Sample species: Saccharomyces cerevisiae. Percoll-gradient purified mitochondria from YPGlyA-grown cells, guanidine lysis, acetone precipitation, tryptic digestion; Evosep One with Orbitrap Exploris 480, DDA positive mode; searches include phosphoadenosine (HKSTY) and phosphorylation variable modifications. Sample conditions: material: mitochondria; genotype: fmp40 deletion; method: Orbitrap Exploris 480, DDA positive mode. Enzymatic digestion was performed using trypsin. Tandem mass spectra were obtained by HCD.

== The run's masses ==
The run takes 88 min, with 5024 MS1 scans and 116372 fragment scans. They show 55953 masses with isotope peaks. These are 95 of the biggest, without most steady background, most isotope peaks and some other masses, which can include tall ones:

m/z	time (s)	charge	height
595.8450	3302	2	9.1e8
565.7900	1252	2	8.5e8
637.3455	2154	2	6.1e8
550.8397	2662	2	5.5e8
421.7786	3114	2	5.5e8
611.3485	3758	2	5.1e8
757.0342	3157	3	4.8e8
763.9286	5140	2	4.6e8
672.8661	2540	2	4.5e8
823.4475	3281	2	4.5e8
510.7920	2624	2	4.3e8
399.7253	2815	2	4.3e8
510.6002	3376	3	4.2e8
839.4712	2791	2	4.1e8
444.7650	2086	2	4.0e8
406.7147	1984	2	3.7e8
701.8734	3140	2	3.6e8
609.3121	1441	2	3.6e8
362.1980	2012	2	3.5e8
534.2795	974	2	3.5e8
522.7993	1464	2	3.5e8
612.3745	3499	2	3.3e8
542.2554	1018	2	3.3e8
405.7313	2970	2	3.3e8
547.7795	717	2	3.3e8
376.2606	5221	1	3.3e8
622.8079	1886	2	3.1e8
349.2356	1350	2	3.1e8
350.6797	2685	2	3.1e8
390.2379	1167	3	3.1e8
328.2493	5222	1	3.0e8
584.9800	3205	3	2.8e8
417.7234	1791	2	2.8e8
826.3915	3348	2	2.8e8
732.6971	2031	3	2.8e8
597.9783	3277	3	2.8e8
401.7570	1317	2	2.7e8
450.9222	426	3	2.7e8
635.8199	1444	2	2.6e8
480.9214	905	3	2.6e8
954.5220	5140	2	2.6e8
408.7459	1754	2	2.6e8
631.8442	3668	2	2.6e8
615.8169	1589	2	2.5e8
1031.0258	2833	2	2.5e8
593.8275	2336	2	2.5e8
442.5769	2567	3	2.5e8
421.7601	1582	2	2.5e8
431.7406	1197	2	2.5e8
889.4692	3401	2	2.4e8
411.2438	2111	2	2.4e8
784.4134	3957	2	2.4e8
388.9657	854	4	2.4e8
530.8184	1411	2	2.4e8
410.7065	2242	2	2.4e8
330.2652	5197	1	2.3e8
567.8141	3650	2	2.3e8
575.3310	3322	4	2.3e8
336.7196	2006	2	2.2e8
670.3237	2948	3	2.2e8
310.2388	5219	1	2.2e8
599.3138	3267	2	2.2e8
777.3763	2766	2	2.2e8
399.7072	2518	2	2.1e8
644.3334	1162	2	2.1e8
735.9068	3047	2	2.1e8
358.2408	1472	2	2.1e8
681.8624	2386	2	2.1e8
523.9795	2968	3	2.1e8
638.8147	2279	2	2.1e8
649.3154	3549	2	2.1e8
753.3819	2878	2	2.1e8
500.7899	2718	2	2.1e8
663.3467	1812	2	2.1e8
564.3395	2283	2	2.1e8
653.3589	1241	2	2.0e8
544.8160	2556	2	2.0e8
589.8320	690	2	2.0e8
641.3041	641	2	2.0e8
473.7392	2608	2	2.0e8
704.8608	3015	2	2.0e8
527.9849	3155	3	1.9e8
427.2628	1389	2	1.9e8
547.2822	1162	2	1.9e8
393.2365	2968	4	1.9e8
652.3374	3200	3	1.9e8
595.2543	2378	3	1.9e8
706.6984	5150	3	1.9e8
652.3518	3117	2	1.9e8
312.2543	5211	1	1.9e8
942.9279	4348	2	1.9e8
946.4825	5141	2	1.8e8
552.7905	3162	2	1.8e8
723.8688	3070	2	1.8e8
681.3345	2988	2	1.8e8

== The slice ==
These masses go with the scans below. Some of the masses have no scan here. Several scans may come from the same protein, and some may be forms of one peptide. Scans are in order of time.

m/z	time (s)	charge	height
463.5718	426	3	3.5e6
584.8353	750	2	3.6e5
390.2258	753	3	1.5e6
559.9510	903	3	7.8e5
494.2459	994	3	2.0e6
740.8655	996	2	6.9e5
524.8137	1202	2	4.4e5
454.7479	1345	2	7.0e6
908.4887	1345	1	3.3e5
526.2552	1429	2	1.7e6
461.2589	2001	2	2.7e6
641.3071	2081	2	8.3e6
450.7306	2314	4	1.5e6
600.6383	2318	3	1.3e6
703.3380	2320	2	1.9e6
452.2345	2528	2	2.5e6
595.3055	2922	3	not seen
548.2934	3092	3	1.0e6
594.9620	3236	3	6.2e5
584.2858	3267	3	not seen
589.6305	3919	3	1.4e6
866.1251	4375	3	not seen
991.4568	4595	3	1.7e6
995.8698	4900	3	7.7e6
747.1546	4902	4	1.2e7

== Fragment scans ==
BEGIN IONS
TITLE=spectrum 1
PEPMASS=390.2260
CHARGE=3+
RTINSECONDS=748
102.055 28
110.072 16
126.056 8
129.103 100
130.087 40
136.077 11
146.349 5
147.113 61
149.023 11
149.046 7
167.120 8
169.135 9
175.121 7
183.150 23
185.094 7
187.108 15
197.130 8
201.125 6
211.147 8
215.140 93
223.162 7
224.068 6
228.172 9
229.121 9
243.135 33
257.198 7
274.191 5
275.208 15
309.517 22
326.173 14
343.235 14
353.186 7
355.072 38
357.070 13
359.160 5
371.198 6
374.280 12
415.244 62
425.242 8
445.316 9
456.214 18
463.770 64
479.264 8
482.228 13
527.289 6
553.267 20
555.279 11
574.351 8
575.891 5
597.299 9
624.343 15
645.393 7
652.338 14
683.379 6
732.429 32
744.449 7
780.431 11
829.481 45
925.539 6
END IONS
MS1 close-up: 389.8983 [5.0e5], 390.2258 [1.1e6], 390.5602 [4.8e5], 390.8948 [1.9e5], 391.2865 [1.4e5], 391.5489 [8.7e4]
Potential peptides: {"LEPPSAEAVKK": "99%"}
Peak identities: 147.113 -> y1; 275.208 -> y2; 374.280 -> y3; 445.316 -> y4; 223.162 -> y4(2+); 574.351 -> y5; 645.393 -> y6; 732.429 -> y7; 829.481 -> y8; 415.244 -> y8(2+); 463.770 -> y9(2+); 309.517 -> y9(3+); 243.135 -> b2; 129.103 -> y1-18; 130.087 -> y1-17; 257.198 -> y2-18; 215.140 -> a2; 185.094 -> internal-PS; 228.172 -> internal-VK; 353.186 -> internal-PPSA; 359.160 -> internal-SAEA; 456.214 -> internal-PSAEA; 482.228 -> internal-PPSAE; 553.267 -> internal-PPSAEA; 555.279 -> internal-PSAEAV; 102.055 -> E immonium

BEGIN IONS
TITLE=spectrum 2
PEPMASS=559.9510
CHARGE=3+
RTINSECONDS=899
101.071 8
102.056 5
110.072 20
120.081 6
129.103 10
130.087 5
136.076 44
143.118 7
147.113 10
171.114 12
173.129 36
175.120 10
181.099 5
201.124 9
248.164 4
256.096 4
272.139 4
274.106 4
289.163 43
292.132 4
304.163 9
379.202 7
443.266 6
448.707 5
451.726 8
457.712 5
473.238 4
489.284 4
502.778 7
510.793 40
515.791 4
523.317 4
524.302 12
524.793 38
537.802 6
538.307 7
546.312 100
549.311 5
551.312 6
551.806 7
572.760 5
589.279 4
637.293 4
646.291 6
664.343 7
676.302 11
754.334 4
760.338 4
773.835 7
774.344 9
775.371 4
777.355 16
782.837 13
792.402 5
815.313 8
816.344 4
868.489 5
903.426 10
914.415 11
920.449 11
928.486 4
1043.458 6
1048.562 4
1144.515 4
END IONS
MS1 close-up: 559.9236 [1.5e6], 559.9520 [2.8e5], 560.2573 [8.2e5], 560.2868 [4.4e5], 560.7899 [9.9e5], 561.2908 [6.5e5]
Potential peptides: unknown

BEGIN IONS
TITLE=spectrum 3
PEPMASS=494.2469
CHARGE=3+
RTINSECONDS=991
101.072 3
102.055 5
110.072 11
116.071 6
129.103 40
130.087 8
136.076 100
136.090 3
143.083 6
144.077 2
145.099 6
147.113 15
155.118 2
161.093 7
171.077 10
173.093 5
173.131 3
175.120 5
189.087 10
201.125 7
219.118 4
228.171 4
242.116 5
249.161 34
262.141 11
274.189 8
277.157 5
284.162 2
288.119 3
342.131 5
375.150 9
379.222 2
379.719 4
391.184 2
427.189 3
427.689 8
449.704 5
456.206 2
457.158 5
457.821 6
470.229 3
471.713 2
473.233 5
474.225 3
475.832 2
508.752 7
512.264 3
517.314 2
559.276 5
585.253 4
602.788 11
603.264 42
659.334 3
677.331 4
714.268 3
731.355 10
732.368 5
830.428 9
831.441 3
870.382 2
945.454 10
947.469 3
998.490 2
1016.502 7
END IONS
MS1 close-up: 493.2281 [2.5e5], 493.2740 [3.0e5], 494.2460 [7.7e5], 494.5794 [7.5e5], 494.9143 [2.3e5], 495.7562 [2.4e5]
Potential peptides: {"YLSTADVKPDEDK": "99%"}
Peak identities: 147.113 -> y1; 262.141 -> y2; 391.184 -> y3; 603.264 -> y5; 731.355 -> y6; 830.428 -> y7; 945.454 -> y8; 473.233 -> y8(2+); 1016.502 -> y9; 508.752 -> y9(2+); 559.276 -> y10(2+); 602.788 -> y11(2+); 659.334 -> y12(2+); 277.157 -> b2; 129.103 -> y1-18; 130.087 -> y1-17; 585.253 -> y5-18; 998.490 -> y9-18; 732.368 -> b7-18; 249.161 -> a2; 145.099 -> internal-TA-28; 161.093 -> internal-ST-28; 171.077 -> internal-ST-18; 173.093 -> internal-TA; 173.131 -> internal-LS-28; 189.087 -> internal-ST; 201.125 -> internal-LS; 228.171 -> internal-VK; 288.119 -> internal-TAD; 342.131 -> internal-PDE; 375.150 -> internal-STAD; 457.158 -> internal-PDED; 470.229 -> internal-KPDE; 102.055 -> E immonium; 136.076 -> Y immonium

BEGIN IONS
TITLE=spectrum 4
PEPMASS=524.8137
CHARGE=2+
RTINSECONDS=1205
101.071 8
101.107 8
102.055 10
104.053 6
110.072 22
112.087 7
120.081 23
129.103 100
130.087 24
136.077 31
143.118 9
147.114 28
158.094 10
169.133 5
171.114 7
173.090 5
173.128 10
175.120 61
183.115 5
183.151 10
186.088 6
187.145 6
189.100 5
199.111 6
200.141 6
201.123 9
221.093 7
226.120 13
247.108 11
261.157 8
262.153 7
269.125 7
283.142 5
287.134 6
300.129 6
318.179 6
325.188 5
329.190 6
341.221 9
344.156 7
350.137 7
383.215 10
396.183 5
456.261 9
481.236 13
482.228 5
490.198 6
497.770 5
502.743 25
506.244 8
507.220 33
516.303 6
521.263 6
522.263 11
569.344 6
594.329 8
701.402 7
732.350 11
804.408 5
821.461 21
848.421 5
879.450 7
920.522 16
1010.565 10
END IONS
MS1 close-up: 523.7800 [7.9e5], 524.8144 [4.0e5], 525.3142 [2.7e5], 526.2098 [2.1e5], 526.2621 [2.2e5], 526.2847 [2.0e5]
Potential peptides: {"KVNLLYGNK": "99%"}
Peak identities: 147.114 -> y1; 261.157 -> y2; 318.179 -> y3; 594.329 -> y5; 821.461 -> y7; 920.522 -> y8; 129.103 -> y1-18; 130.087 -> y1-17; 325.188 -> b3-17; 101.107 -> a1; 516.303 -> precursor-17(2+); 341.221 -> internal-NLL; 136.077 -> Y immonium

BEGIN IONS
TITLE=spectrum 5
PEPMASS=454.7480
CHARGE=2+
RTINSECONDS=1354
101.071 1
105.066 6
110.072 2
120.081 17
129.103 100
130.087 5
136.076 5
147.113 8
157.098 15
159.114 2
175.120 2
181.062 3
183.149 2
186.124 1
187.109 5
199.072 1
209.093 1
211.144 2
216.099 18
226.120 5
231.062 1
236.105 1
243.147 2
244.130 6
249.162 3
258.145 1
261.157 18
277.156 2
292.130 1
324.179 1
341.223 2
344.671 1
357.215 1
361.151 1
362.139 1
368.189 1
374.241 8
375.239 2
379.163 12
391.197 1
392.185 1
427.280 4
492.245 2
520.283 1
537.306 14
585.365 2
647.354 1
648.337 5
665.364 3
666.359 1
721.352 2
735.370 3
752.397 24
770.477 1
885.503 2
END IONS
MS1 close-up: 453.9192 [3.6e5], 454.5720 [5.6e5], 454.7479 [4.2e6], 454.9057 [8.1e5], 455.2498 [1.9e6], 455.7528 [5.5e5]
Potential peptides: {"GVSQYLNK": "99%"}
Peak identities: 147.113 -> y1; 261.157 -> y2; 374.241 -> y3; 537.306 -> y4; 665.364 -> y5; 752.397 -> y6; 157.098 -> b2; 244.130 -> b3; 648.337 -> b6; 130.087 -> y1-17; 243.147 -> y2-18; 357.215 -> y3-17; 520.283 -> y4-17; 735.370 -> y6-17; 368.189 -> y6-17(2+); 226.120 -> b3-18; 129.103 -> a2; 159.114 -> internal-VS-28; 187.109 -> internal-VS; 216.099 -> internal-SQ; 249.162 -> internal-YL-28; 277.156 -> internal-YL; 292.130 -> internal-QY; 361.151 -> internal-SQY-18; 379.163 -> internal-SQY; 391.197 -> internal-YLN; 492.245 -> internal-SQYL; 101.071 -> Q immonium; 136.076 -> Y immonium

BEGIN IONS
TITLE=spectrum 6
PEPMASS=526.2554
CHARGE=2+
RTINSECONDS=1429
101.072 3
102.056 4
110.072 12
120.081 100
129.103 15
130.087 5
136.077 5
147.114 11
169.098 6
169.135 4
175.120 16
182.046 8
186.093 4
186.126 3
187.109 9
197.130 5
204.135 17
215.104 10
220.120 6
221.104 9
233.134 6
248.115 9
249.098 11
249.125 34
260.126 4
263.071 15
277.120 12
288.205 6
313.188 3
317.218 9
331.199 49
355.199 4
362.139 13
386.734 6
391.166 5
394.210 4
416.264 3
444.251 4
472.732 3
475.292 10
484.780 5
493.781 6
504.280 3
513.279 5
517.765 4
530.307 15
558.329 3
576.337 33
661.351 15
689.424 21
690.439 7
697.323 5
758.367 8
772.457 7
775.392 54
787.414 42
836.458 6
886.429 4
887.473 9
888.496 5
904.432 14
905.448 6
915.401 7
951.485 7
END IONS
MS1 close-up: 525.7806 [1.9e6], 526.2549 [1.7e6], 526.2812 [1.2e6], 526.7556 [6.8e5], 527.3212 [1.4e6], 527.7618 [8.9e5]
Potential peptides: {"FENMNQIR": "99%"}
Peak identities: 175.120 -> y1; 288.205 -> y2; 416.264 -> y3; 530.307 -> y4; 661.351 -> y5; 775.392 -> y6; 904.432 -> y7; 277.120 -> b2; 391.166 -> b3; 513.279 -> y4-17; 758.367 -> y6-17; 886.429 -> y7-18; 249.125 -> a2; 101.072 -> Q immonium; 102.056 -> E immonium; 120.081 -> F immonium
Probably co-isolated: VDM(ox)ITGTLGK (2+), giving 147.114 -> y1; 204.135 -> y2; 215.104 -> b2; 317.218 -> y3; 362.139 -> b3; 475.292 -> y5; 576.337 -> y6; 689.424 -> y7; 836.458 -> y8; 951.485 -> y9

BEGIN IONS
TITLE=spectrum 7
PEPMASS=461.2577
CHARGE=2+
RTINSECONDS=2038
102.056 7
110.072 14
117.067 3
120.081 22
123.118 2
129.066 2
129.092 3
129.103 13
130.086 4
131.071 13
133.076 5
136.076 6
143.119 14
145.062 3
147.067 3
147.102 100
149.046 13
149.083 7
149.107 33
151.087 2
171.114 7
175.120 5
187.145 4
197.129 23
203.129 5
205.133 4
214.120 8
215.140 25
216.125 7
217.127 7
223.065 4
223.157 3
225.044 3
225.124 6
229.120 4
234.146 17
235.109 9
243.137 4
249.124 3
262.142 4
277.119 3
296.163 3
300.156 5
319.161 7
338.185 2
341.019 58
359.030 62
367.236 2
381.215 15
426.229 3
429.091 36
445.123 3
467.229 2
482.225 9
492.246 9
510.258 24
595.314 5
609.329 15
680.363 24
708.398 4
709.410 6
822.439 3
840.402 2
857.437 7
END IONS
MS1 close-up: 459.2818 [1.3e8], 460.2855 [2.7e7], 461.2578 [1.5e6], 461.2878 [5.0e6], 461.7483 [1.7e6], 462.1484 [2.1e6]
Potential peptides: {"VNLLYGN(deam)K": "90%"}
Peak identities: 262.142 -> y2; 319.161 -> y3; 482.225 -> y4; 595.314 -> y5; 708.398 -> y6; 822.439 -> y7; 214.120 -> b2; 129.103 -> y1-18; 130.086 -> y1-17; 136.076 -> Y immonium

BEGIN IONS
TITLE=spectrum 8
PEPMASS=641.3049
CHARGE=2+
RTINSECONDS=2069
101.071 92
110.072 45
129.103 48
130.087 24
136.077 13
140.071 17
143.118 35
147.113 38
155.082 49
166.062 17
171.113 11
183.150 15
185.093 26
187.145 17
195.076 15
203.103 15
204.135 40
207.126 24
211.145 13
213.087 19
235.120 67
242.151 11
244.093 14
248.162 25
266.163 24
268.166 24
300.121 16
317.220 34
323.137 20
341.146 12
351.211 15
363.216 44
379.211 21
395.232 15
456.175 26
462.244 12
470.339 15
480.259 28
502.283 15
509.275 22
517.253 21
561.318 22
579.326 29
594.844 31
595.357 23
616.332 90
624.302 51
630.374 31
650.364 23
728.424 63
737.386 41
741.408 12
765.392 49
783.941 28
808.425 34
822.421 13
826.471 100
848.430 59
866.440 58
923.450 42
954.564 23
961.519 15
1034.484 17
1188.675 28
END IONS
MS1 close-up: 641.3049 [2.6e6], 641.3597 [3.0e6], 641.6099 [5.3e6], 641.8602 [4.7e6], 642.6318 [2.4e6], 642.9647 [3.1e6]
Potential peptides: {"ETQDALDNFTK": "99%"}
Peak identities: 147.113 -> y1; 248.162 -> y2; 395.232 -> y3; 509.275 -> y4; 624.302 -> y5; 737.386 -> y6; 808.425 -> y7; 923.450 -> y8; 129.103 -> y1-18; 130.087 -> y1-17; 1034.484 -> y9-17; 517.253 -> y9-18(2+); 213.087 -> b2-18; 341.146 -> b3-18; 456.175 -> b4-18; 203.103 -> a2; 101.071 -> Q immonium
Probably co-isolated: AVAHTVADTLQPGLPHKPLPSDLGK (4+), giving 171.113 -> b2; 204.135 -> y2; 242.151 -> b3; 317.220 -> y3; 379.211 -> b4; 480.259 -> b5; 579.326 -> b6; 616.332 -> y6; 650.364 -> b7; 765.392 -> b8; 826.471 -> y8; 866.440 -> b9; 954.564 -> y9; 1188.675 -> y11

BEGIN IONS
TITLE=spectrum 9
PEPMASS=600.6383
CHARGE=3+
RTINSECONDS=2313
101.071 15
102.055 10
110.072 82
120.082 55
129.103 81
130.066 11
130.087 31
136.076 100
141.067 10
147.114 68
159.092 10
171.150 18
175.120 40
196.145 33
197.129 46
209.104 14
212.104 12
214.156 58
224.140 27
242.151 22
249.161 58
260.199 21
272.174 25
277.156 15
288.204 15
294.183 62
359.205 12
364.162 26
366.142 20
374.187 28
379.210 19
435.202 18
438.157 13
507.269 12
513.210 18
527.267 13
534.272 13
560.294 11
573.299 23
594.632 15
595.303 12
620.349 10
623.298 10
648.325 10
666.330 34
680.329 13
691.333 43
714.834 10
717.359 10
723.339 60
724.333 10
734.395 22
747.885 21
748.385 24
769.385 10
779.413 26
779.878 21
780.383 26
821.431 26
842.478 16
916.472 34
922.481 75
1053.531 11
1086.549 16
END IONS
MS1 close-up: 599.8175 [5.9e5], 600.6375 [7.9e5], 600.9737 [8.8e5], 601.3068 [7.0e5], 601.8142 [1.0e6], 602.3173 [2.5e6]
Potential peptides: {"QLISGM(ox)THHLGWEFK": "99%"}
Peak identities: 147.114 -> y1; 294.183 -> y2; 666.330 -> y5; 779.413 -> y6; 916.472 -> y7; 1053.531 -> y8; 527.267 -> y8(2+); 723.339 -> y12(2+); 779.878 -> y13(2+); 242.151 -> b2; 129.103 -> y1-18; 130.087 -> y1-17; 277.156 -> y2-17; 747.885 -> y13-64(2+); 224.140 -> b2-18; 101.071 -> a1; 214.156 -> a2; 594.632 -> precursor-18(3+); 102.055 -> E immonium; 110.072 -> H immonium; 120.082 -> F immonium; 159.092 -> W immonium; 748.385 -> y13-64(2+) 13C; 780.383 -> y13(2+) 13C
Probably co-isolated: LYTSNLQGFR (2+), giving 175.120 -> y1; 379.210 -> y3; 507.269 -> y4; 734.395 -> y6; 821.431 -> y7; 922.481 -> y8

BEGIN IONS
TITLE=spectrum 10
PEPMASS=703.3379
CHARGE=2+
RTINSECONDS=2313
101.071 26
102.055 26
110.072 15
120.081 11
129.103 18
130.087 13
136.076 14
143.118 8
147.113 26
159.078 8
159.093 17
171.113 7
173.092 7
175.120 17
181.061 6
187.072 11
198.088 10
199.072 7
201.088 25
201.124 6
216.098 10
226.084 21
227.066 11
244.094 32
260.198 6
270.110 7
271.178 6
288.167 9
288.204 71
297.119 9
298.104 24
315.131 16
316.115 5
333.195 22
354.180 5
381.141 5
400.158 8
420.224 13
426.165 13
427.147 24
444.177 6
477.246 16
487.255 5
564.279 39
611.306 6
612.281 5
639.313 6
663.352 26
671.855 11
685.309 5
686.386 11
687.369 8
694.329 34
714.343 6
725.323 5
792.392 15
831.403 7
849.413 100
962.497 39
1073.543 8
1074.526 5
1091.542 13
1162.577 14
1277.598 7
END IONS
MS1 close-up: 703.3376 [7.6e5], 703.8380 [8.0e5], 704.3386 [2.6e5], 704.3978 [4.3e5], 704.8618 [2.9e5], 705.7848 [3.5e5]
Potential peptides: {"QDAELGEVSGSWK": "99%"}
Peak identities: 147.113 -> y1; 333.195 -> y2; 420.224 -> y3; 477.246 -> y4; 564.279 -> y5; 663.352 -> y6; 792.392 -> y7; 849.413 -> y8; 962.497 -> y9; 1091.542 -> y10; 1162.577 -> y11; 1277.598 -> y12; 639.313 -> y12(2+); 244.094 -> b2; 315.131 -> b3; 444.177 -> b4; 129.103 -> y1-18; 130.087 -> y1-17; 831.403 -> y8-18; 1073.543 -> y10-18; 1074.526 -> y10-17; 226.084 -> b2-18; 227.066 -> b2-17; 297.119 -> b3-18; 298.104 -> b3-17; 426.165 -> b4-18; 427.147 -> b4-17; 101.071 -> a1; 216.098 -> a2; 694.329 -> precursor-18(2+); 143.118 -> internal-LG-28; 159.078 -> internal-DA-28; 171.113 -> internal-LG; 173.092 -> internal-AE-28; 187.072 -> internal-DA; 201.088 -> internal-AE; 316.115 -> internal-DAE; 102.055 -> E immonium; 159.093 -> W immonium

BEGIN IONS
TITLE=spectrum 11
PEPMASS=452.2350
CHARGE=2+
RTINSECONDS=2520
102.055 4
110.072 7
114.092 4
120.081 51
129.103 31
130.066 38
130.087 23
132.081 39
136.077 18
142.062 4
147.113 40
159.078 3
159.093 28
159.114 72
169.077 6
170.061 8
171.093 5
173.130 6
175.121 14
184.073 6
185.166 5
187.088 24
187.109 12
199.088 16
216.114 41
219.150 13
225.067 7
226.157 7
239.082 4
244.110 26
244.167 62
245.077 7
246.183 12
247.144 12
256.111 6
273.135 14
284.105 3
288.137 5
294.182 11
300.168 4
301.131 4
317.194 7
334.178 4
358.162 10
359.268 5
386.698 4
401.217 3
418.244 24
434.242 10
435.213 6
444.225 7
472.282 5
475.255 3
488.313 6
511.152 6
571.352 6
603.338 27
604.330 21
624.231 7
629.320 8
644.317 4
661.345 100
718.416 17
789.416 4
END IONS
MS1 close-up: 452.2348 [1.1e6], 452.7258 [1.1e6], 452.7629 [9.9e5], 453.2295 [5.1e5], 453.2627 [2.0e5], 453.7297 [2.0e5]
Potential peptides: {"NWDELVK": "99%"}
Peak identities: 147.113 -> y1; 246.183 -> y2; 359.268 -> y3; 488.313 -> y4; 603.338 -> y5; 789.416 -> y6; 301.131 -> b2; 129.103 -> y1-18; 130.087 -> y1-17; 386.698 -> y6-17(2+); 284.105 -> b2-17; 273.135 -> a2; 102.055 -> E immonium; 159.093 -> W immonium

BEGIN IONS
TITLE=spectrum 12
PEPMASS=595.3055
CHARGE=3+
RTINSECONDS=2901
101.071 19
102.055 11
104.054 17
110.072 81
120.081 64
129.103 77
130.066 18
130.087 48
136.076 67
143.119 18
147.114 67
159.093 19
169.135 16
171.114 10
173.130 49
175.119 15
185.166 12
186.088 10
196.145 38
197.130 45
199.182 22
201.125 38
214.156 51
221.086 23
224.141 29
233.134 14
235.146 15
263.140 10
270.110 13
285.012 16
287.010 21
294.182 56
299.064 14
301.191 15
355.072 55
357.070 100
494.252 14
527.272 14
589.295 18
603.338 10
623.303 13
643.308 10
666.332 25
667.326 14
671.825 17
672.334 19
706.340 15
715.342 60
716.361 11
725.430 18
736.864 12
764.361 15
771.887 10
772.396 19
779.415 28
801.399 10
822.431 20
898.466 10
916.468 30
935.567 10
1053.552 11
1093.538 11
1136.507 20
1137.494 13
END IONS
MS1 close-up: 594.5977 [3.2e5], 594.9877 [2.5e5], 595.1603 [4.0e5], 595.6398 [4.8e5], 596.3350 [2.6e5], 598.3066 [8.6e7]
Compared with scan 9, this peptide measures about 16.00 Da lighter. Recurring here: scan 9's y1, y2, y5, y6, y7, y8 and y8(2+). Shifted by that mass, divided by the ion's charge: scan 9's y12(2+) to 715.342, y13(2+) to 771.887.
Potential peptides: {"QLISGMTHHLGWEFK": "99%"}
Peak identities: 147.114 -> y1; 294.182 -> y2; 666.332 -> y5; 779.415 -> y6; 916.468 -> y7; 1053.552 -> y8; 527.272 -> y8(2+); 643.308 -> y10(2+); 671.825 -> y11(2+); 715.342 -> y12(2+); 771.887 -> y13(2+); 129.103 -> y1-18; 130.087 -> y1-17; 898.466 -> y7-18; 706.340 -> y12-18(2+); 224.141 -> b2-18; 494.252 -> b9-18(2+); 672.334 -> b12-18(2+); 736.864 -> b13-18(2+); 101.071 -> a1; 214.156 -> a2; 589.295 -> precursor-18(3+); 143.119 -> internal-LG-28; 171.114 -> internal-LG; 173.130 -> internal-IS-28; 201.125 -> internal-IS; 102.055 -> E immonium; 104.054 -> M immonium; 110.072 -> H immonium; 120.081 -> F immonium; 159.093 -> W immonium

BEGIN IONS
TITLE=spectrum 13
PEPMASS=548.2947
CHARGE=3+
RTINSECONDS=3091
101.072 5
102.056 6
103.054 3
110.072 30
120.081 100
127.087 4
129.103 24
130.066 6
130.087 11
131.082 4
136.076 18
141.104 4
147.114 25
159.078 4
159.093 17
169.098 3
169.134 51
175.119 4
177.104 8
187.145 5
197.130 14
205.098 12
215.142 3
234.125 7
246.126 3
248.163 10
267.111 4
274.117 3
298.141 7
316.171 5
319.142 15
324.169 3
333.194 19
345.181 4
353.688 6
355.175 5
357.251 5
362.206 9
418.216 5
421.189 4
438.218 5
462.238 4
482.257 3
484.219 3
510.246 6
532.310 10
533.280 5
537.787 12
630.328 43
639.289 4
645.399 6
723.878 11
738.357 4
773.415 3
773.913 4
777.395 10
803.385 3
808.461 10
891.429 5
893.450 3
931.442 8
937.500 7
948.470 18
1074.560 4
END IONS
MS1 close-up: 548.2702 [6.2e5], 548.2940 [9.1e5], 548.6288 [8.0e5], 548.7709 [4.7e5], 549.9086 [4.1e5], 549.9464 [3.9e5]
Potential peptides: {"PVWSVHEYLGINTK": "99%"}
Peak identities: 147.114 -> y1; 248.163 -> y2; 362.206 -> y3; 532.310 -> y5; 645.399 -> y6; 808.461 -> y7; 937.500 -> y8; 1074.560 -> y9; 537.787 -> y9(2+); 723.878 -> y12(2+); 773.415 -> y13(2+); 197.130 -> b2; 353.688 -> b6(2+); 418.216 -> b7(2+); 129.103 -> y1-18; 130.087 -> y1-17; 345.181 -> y3-17; 169.134 -> a2; 324.169 -> internal-SVH; 510.246 -> internal-WSVH; 102.056 -> E immonium; 110.072 -> H immonium; 136.076 -> Y immonium; 159.093 -> W immonium; 773.913 -> y13(2+) 13C

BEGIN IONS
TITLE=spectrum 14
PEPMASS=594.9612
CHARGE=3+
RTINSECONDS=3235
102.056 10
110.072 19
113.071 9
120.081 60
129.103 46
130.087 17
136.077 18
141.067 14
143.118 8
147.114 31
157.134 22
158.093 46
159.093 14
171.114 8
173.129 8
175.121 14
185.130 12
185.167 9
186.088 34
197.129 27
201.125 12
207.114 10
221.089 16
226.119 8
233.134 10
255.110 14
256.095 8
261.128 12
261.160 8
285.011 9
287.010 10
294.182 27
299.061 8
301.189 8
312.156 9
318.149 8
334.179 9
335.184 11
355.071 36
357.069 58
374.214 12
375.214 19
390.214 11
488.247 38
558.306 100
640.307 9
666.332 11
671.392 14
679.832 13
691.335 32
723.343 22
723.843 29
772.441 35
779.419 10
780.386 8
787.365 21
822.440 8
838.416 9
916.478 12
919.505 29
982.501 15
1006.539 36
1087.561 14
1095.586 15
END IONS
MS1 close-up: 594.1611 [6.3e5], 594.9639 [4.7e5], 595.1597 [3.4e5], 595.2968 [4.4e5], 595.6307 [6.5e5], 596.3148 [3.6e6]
Against scan 9, this peptide measures about 17.03 Da lighter. Recurring here: scan 9's y1, y2, y5, y6, y7 and y12(2+).
Potential peptides: {"(pyro)-QLISGM(ox)THHLGWEFK": "99%"}
Peak identities: 147.114 -> y1; 294.182 -> y2; 666.332 -> y5; 779.419 -> y6; 390.214 -> y6(2+); 916.478 -> y7; 679.832 -> y11(2+); 723.343 -> y12(2+); 129.103 -> y1-18; 130.087 -> y1-17; 207.114 -> b2-18; 197.129 -> a2; 102.056 -> E immonium; 110.072 -> H immonium; 120.081 -> F immonium; 159.093 -> W immonium; 723.843 -> y12(2+) 13C

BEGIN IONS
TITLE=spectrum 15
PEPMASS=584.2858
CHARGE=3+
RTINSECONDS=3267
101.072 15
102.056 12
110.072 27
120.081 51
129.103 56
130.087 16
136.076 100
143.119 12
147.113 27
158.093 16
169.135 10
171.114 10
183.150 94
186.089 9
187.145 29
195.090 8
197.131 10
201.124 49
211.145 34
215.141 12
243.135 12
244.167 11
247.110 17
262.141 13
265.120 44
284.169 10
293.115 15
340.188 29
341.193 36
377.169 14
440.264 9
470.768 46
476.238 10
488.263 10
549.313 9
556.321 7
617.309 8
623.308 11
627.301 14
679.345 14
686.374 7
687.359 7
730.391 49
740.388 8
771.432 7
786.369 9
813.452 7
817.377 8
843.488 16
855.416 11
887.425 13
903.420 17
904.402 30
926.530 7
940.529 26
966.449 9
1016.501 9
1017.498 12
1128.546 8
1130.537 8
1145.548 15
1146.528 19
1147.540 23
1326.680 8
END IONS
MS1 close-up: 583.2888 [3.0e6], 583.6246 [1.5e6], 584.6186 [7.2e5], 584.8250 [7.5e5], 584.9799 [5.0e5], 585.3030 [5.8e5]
Potential peptides: {"YPDKFNVTYFVDDK": "99%"}
Peak identities: 147.113 -> y1; 262.141 -> y2; 377.169 -> y3; 476.238 -> y4; 623.308 -> y5; 786.369 -> y6; 887.425 -> y7; 1128.546 -> b9; 129.103 -> y1-18; 130.087 -> y1-17; 679.345 -> y11-18(2+); 120.081 -> F immonium; 136.076 -> Y immonium
Probably co-isolated: DLPILEFHGK (2+), giving 341.193 -> y3; 488.263 -> y4; 617.309 -> y5; 730.391 -> y6; 940.529 -> y8

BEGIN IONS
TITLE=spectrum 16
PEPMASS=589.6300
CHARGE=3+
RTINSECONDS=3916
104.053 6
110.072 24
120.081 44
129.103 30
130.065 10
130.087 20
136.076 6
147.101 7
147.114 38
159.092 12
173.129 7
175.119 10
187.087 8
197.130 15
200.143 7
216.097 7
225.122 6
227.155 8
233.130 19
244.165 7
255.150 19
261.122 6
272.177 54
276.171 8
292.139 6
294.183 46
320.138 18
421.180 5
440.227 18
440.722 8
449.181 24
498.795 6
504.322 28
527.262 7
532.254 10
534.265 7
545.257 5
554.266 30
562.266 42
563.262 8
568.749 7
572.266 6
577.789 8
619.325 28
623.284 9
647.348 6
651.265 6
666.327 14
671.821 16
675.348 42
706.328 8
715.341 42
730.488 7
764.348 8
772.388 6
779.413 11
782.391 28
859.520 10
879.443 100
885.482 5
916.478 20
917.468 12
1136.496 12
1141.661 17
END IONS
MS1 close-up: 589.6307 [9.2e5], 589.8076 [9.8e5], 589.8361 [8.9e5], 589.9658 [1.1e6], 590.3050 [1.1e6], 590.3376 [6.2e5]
Relative to scan 14, this peptide measures about 15.99 Da lighter. Shared peaks include scan 14's y1, y2, y5, y6 and y7. Shifted by that mass, divided by the ion's charge: that scan's y11(2+) to 671.821, y12(2+) to 715.341.
Potential peptides: {"(pyro)-QLISGMTHHLGWEFK": "99%"}
Peak identities: 147.114 -> y1; 294.183 -> y2; 666.327 -> y5; 779.413 -> y6; 916.478 -> y7; 527.262 -> y8(2+); 577.789 -> y9(2+); 671.821 -> y11(2+); 715.341 -> y12(2+); 225.122 -> b2; 129.103 -> y1-18; 130.087 -> y1-17; 276.171 -> y2-18; 706.328 -> y12-18(2+); 197.130 -> a2; 104.053 -> M immonium; 110.072 -> H immonium; 120.081 -> F immonium; 159.092 -> W immonium

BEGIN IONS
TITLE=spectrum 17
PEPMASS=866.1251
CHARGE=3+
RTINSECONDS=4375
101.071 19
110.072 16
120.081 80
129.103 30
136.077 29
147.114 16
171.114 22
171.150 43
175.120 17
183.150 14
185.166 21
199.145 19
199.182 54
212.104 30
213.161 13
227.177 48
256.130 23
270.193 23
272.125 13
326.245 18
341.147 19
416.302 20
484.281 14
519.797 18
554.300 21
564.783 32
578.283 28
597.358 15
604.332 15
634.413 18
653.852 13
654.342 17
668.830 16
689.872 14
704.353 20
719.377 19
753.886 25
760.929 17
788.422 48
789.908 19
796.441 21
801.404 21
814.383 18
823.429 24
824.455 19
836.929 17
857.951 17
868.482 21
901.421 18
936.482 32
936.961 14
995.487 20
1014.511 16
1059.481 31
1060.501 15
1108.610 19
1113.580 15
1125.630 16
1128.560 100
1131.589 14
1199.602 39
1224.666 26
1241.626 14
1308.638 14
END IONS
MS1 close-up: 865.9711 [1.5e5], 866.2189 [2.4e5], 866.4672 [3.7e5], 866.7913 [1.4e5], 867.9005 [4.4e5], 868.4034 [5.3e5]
Potential peptides: {"RLPPGLSM(ox)LGSVVTLGTSGFTSM(ox)QK": "90%"}
Peak identities: 147.114 -> y1; 814.383 -> y7; 901.421 -> y8; 1059.481 -> y10; 270.193 -> b2; 634.413 -> b6; 868.482 -> b8; 519.797 -> b10(2+); 1125.630 -> b11; 1224.666 -> b12; 129.103 -> y1-18; 995.487 -> y10-64; 578.283 -> y11-17(2+); 175.120 -> b3-18(2+); 1108.610 -> b11-17; 554.300 -> b11-18(2+); 604.332 -> b12-17(2+); 653.852 -> b13-17(2+); 760.929 -> b15-17(2+); 101.071 -> Q immonium; 120.081 -> F immonium

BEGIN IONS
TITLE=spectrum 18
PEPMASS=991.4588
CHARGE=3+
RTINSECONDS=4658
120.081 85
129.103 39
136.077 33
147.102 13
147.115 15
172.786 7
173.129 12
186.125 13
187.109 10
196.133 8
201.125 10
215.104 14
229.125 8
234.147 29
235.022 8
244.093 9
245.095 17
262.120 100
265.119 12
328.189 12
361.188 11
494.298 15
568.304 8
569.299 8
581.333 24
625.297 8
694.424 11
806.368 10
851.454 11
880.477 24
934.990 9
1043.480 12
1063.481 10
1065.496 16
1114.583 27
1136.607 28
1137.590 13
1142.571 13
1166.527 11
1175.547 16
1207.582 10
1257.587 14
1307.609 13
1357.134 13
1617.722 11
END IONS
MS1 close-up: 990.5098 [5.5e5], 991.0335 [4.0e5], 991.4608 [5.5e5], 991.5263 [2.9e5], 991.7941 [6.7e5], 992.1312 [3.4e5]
Potential peptides: {"FNVTYFVDDKQDDQDFDGEISFISK": "90%"}
Peak identities: 147.115 -> y1; 234.147 -> y2; 494.298 -> y4; 581.333 -> y5; 694.424 -> y6; 880.477 -> y8; 1142.571 -> y10; 1257.587 -> y11; 262.120 -> b2; 361.188 -> b3; 625.297 -> b5; 129.103 -> y1-18; 245.095 -> b2-17; 173.129 -> internal-VT-28; 187.109 -> internal-VD-28; 201.125 -> internal-VT; 215.104 -> internal-VD; 244.093 -> internal-QD; 265.119 -> internal-TY; 120.081 -> F immonium; 136.077 -> Y immonium

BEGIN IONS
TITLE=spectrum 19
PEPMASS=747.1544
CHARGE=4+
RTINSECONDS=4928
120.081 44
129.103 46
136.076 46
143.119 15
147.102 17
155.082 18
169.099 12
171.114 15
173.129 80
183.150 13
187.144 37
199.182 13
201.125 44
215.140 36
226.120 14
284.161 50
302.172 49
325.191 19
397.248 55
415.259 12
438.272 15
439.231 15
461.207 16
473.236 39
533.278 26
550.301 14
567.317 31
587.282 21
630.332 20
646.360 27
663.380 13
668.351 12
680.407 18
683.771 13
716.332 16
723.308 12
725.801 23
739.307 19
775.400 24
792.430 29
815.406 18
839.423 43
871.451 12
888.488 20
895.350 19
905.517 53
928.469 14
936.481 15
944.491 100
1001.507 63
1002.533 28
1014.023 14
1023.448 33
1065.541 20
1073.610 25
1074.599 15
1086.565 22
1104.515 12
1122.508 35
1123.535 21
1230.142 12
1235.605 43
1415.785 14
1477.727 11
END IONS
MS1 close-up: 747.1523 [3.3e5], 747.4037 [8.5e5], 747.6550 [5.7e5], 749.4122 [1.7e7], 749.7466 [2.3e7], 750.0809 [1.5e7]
Potential peptides: {"SITLLGAGTGINPLYQLAHHIVENPNDK": "90%"}
Peak identities: 473.236 -> y4; 587.282 -> y5; 716.332 -> y6; 928.469 -> y8; 1065.541 -> y9; 533.278 -> y9(2+); 839.423 -> y14(2+); 944.491 -> y16(2+); 1001.507 -> y17(2+); 1086.565 -> y19(2+); 201.125 -> b2; 302.172 -> b3; 415.259 -> b4; 129.103 -> y1-18; 284.161 -> b3-18; 397.248 -> b4-18; 173.129 -> a2; 143.119 -> internal-LG-28; 171.114 -> internal-LG; 187.144 -> internal-IT-28; 215.140 -> internal-IT; 438.272 -> internal-INPL; 136.076 -> Y immonium

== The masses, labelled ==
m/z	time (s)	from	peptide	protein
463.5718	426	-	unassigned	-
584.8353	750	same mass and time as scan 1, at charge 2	LEPPSAEAVKK	GTF1
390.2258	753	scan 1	LEPPSAEAVKK	GTF1
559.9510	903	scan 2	unassigned	-
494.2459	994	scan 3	YLSTADVKPDEDK	APE2
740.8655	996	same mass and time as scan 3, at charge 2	YLSTADVKPDEDK	APE2
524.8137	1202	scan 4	KVNLLYGNK	MCR1
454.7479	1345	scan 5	GVSQYLNK	APE2 (or a close relative)
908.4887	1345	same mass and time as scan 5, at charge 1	GVSQYLNK	APE2 (or a close relative)
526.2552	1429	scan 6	FENMNQIR	GTF1
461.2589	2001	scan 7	VNLLYGN(deam)K	MCR1
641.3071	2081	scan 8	ETQDALDNFTK	APE2
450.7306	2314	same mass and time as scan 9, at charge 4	QLISGM(ox)THHLGWEFK	APE2
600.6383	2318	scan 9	QLISGM(ox)THHLGWEFK	APE2
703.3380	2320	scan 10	QDAELGEVSGSWK	GTF1
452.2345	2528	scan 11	NWDELVK	APE2
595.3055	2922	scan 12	QLISGMTHHLGWEFK	APE2
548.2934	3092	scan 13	PVWSVHEYLGINTK	GTF1
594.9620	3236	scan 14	(pyro)-QLISGM(ox)THHLGWEFK	APE2
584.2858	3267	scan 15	YPDKFNVTYFVDDK	MCR1
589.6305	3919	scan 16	(pyro)-QLISGMTHHLGWEFK	APE2
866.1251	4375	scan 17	RLPPGLSM(ox)LGSVVTLGTSGFTSM(ox)QK	APE2
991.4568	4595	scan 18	FNVTYFVDDKQDDQDFDGEISFISK	MCR1
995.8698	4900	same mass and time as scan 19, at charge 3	SITLLGAGTGINPLYQLAHHIVENPNDK	MCR1
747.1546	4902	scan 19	SITLLGAGTGINPLYQLAHHIVENPNDK	MCR1

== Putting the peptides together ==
- Scans 1, 6, 10 and 13: 4 peptides of Glutamyl-tRNA(Gln) amidotransferase subunit F, mitochondrial (GTF1, P53260). These scans cover residues 36-43, 49-62, 66-76 and 147-159 of its 183 residues.
- Scans 3, 5, 8, 9, 11, 12, 14, 16 and 17: 6 peptides of Aminopeptidase 2, mitochondrial (APE2, P32454). These scans cover residues 504-511, 567-579, 706-731 and 870-901 of its 952 residues. 1 of the peptides could also come from a close relative.
- Scans 4, 7, 15, 18 and 19: 5 peptides of NADH-cytochrome b5 reductase 2 (MCR1, P36060). These scans cover residues 161-188, 190-198 and 216-244 of its 302 residues.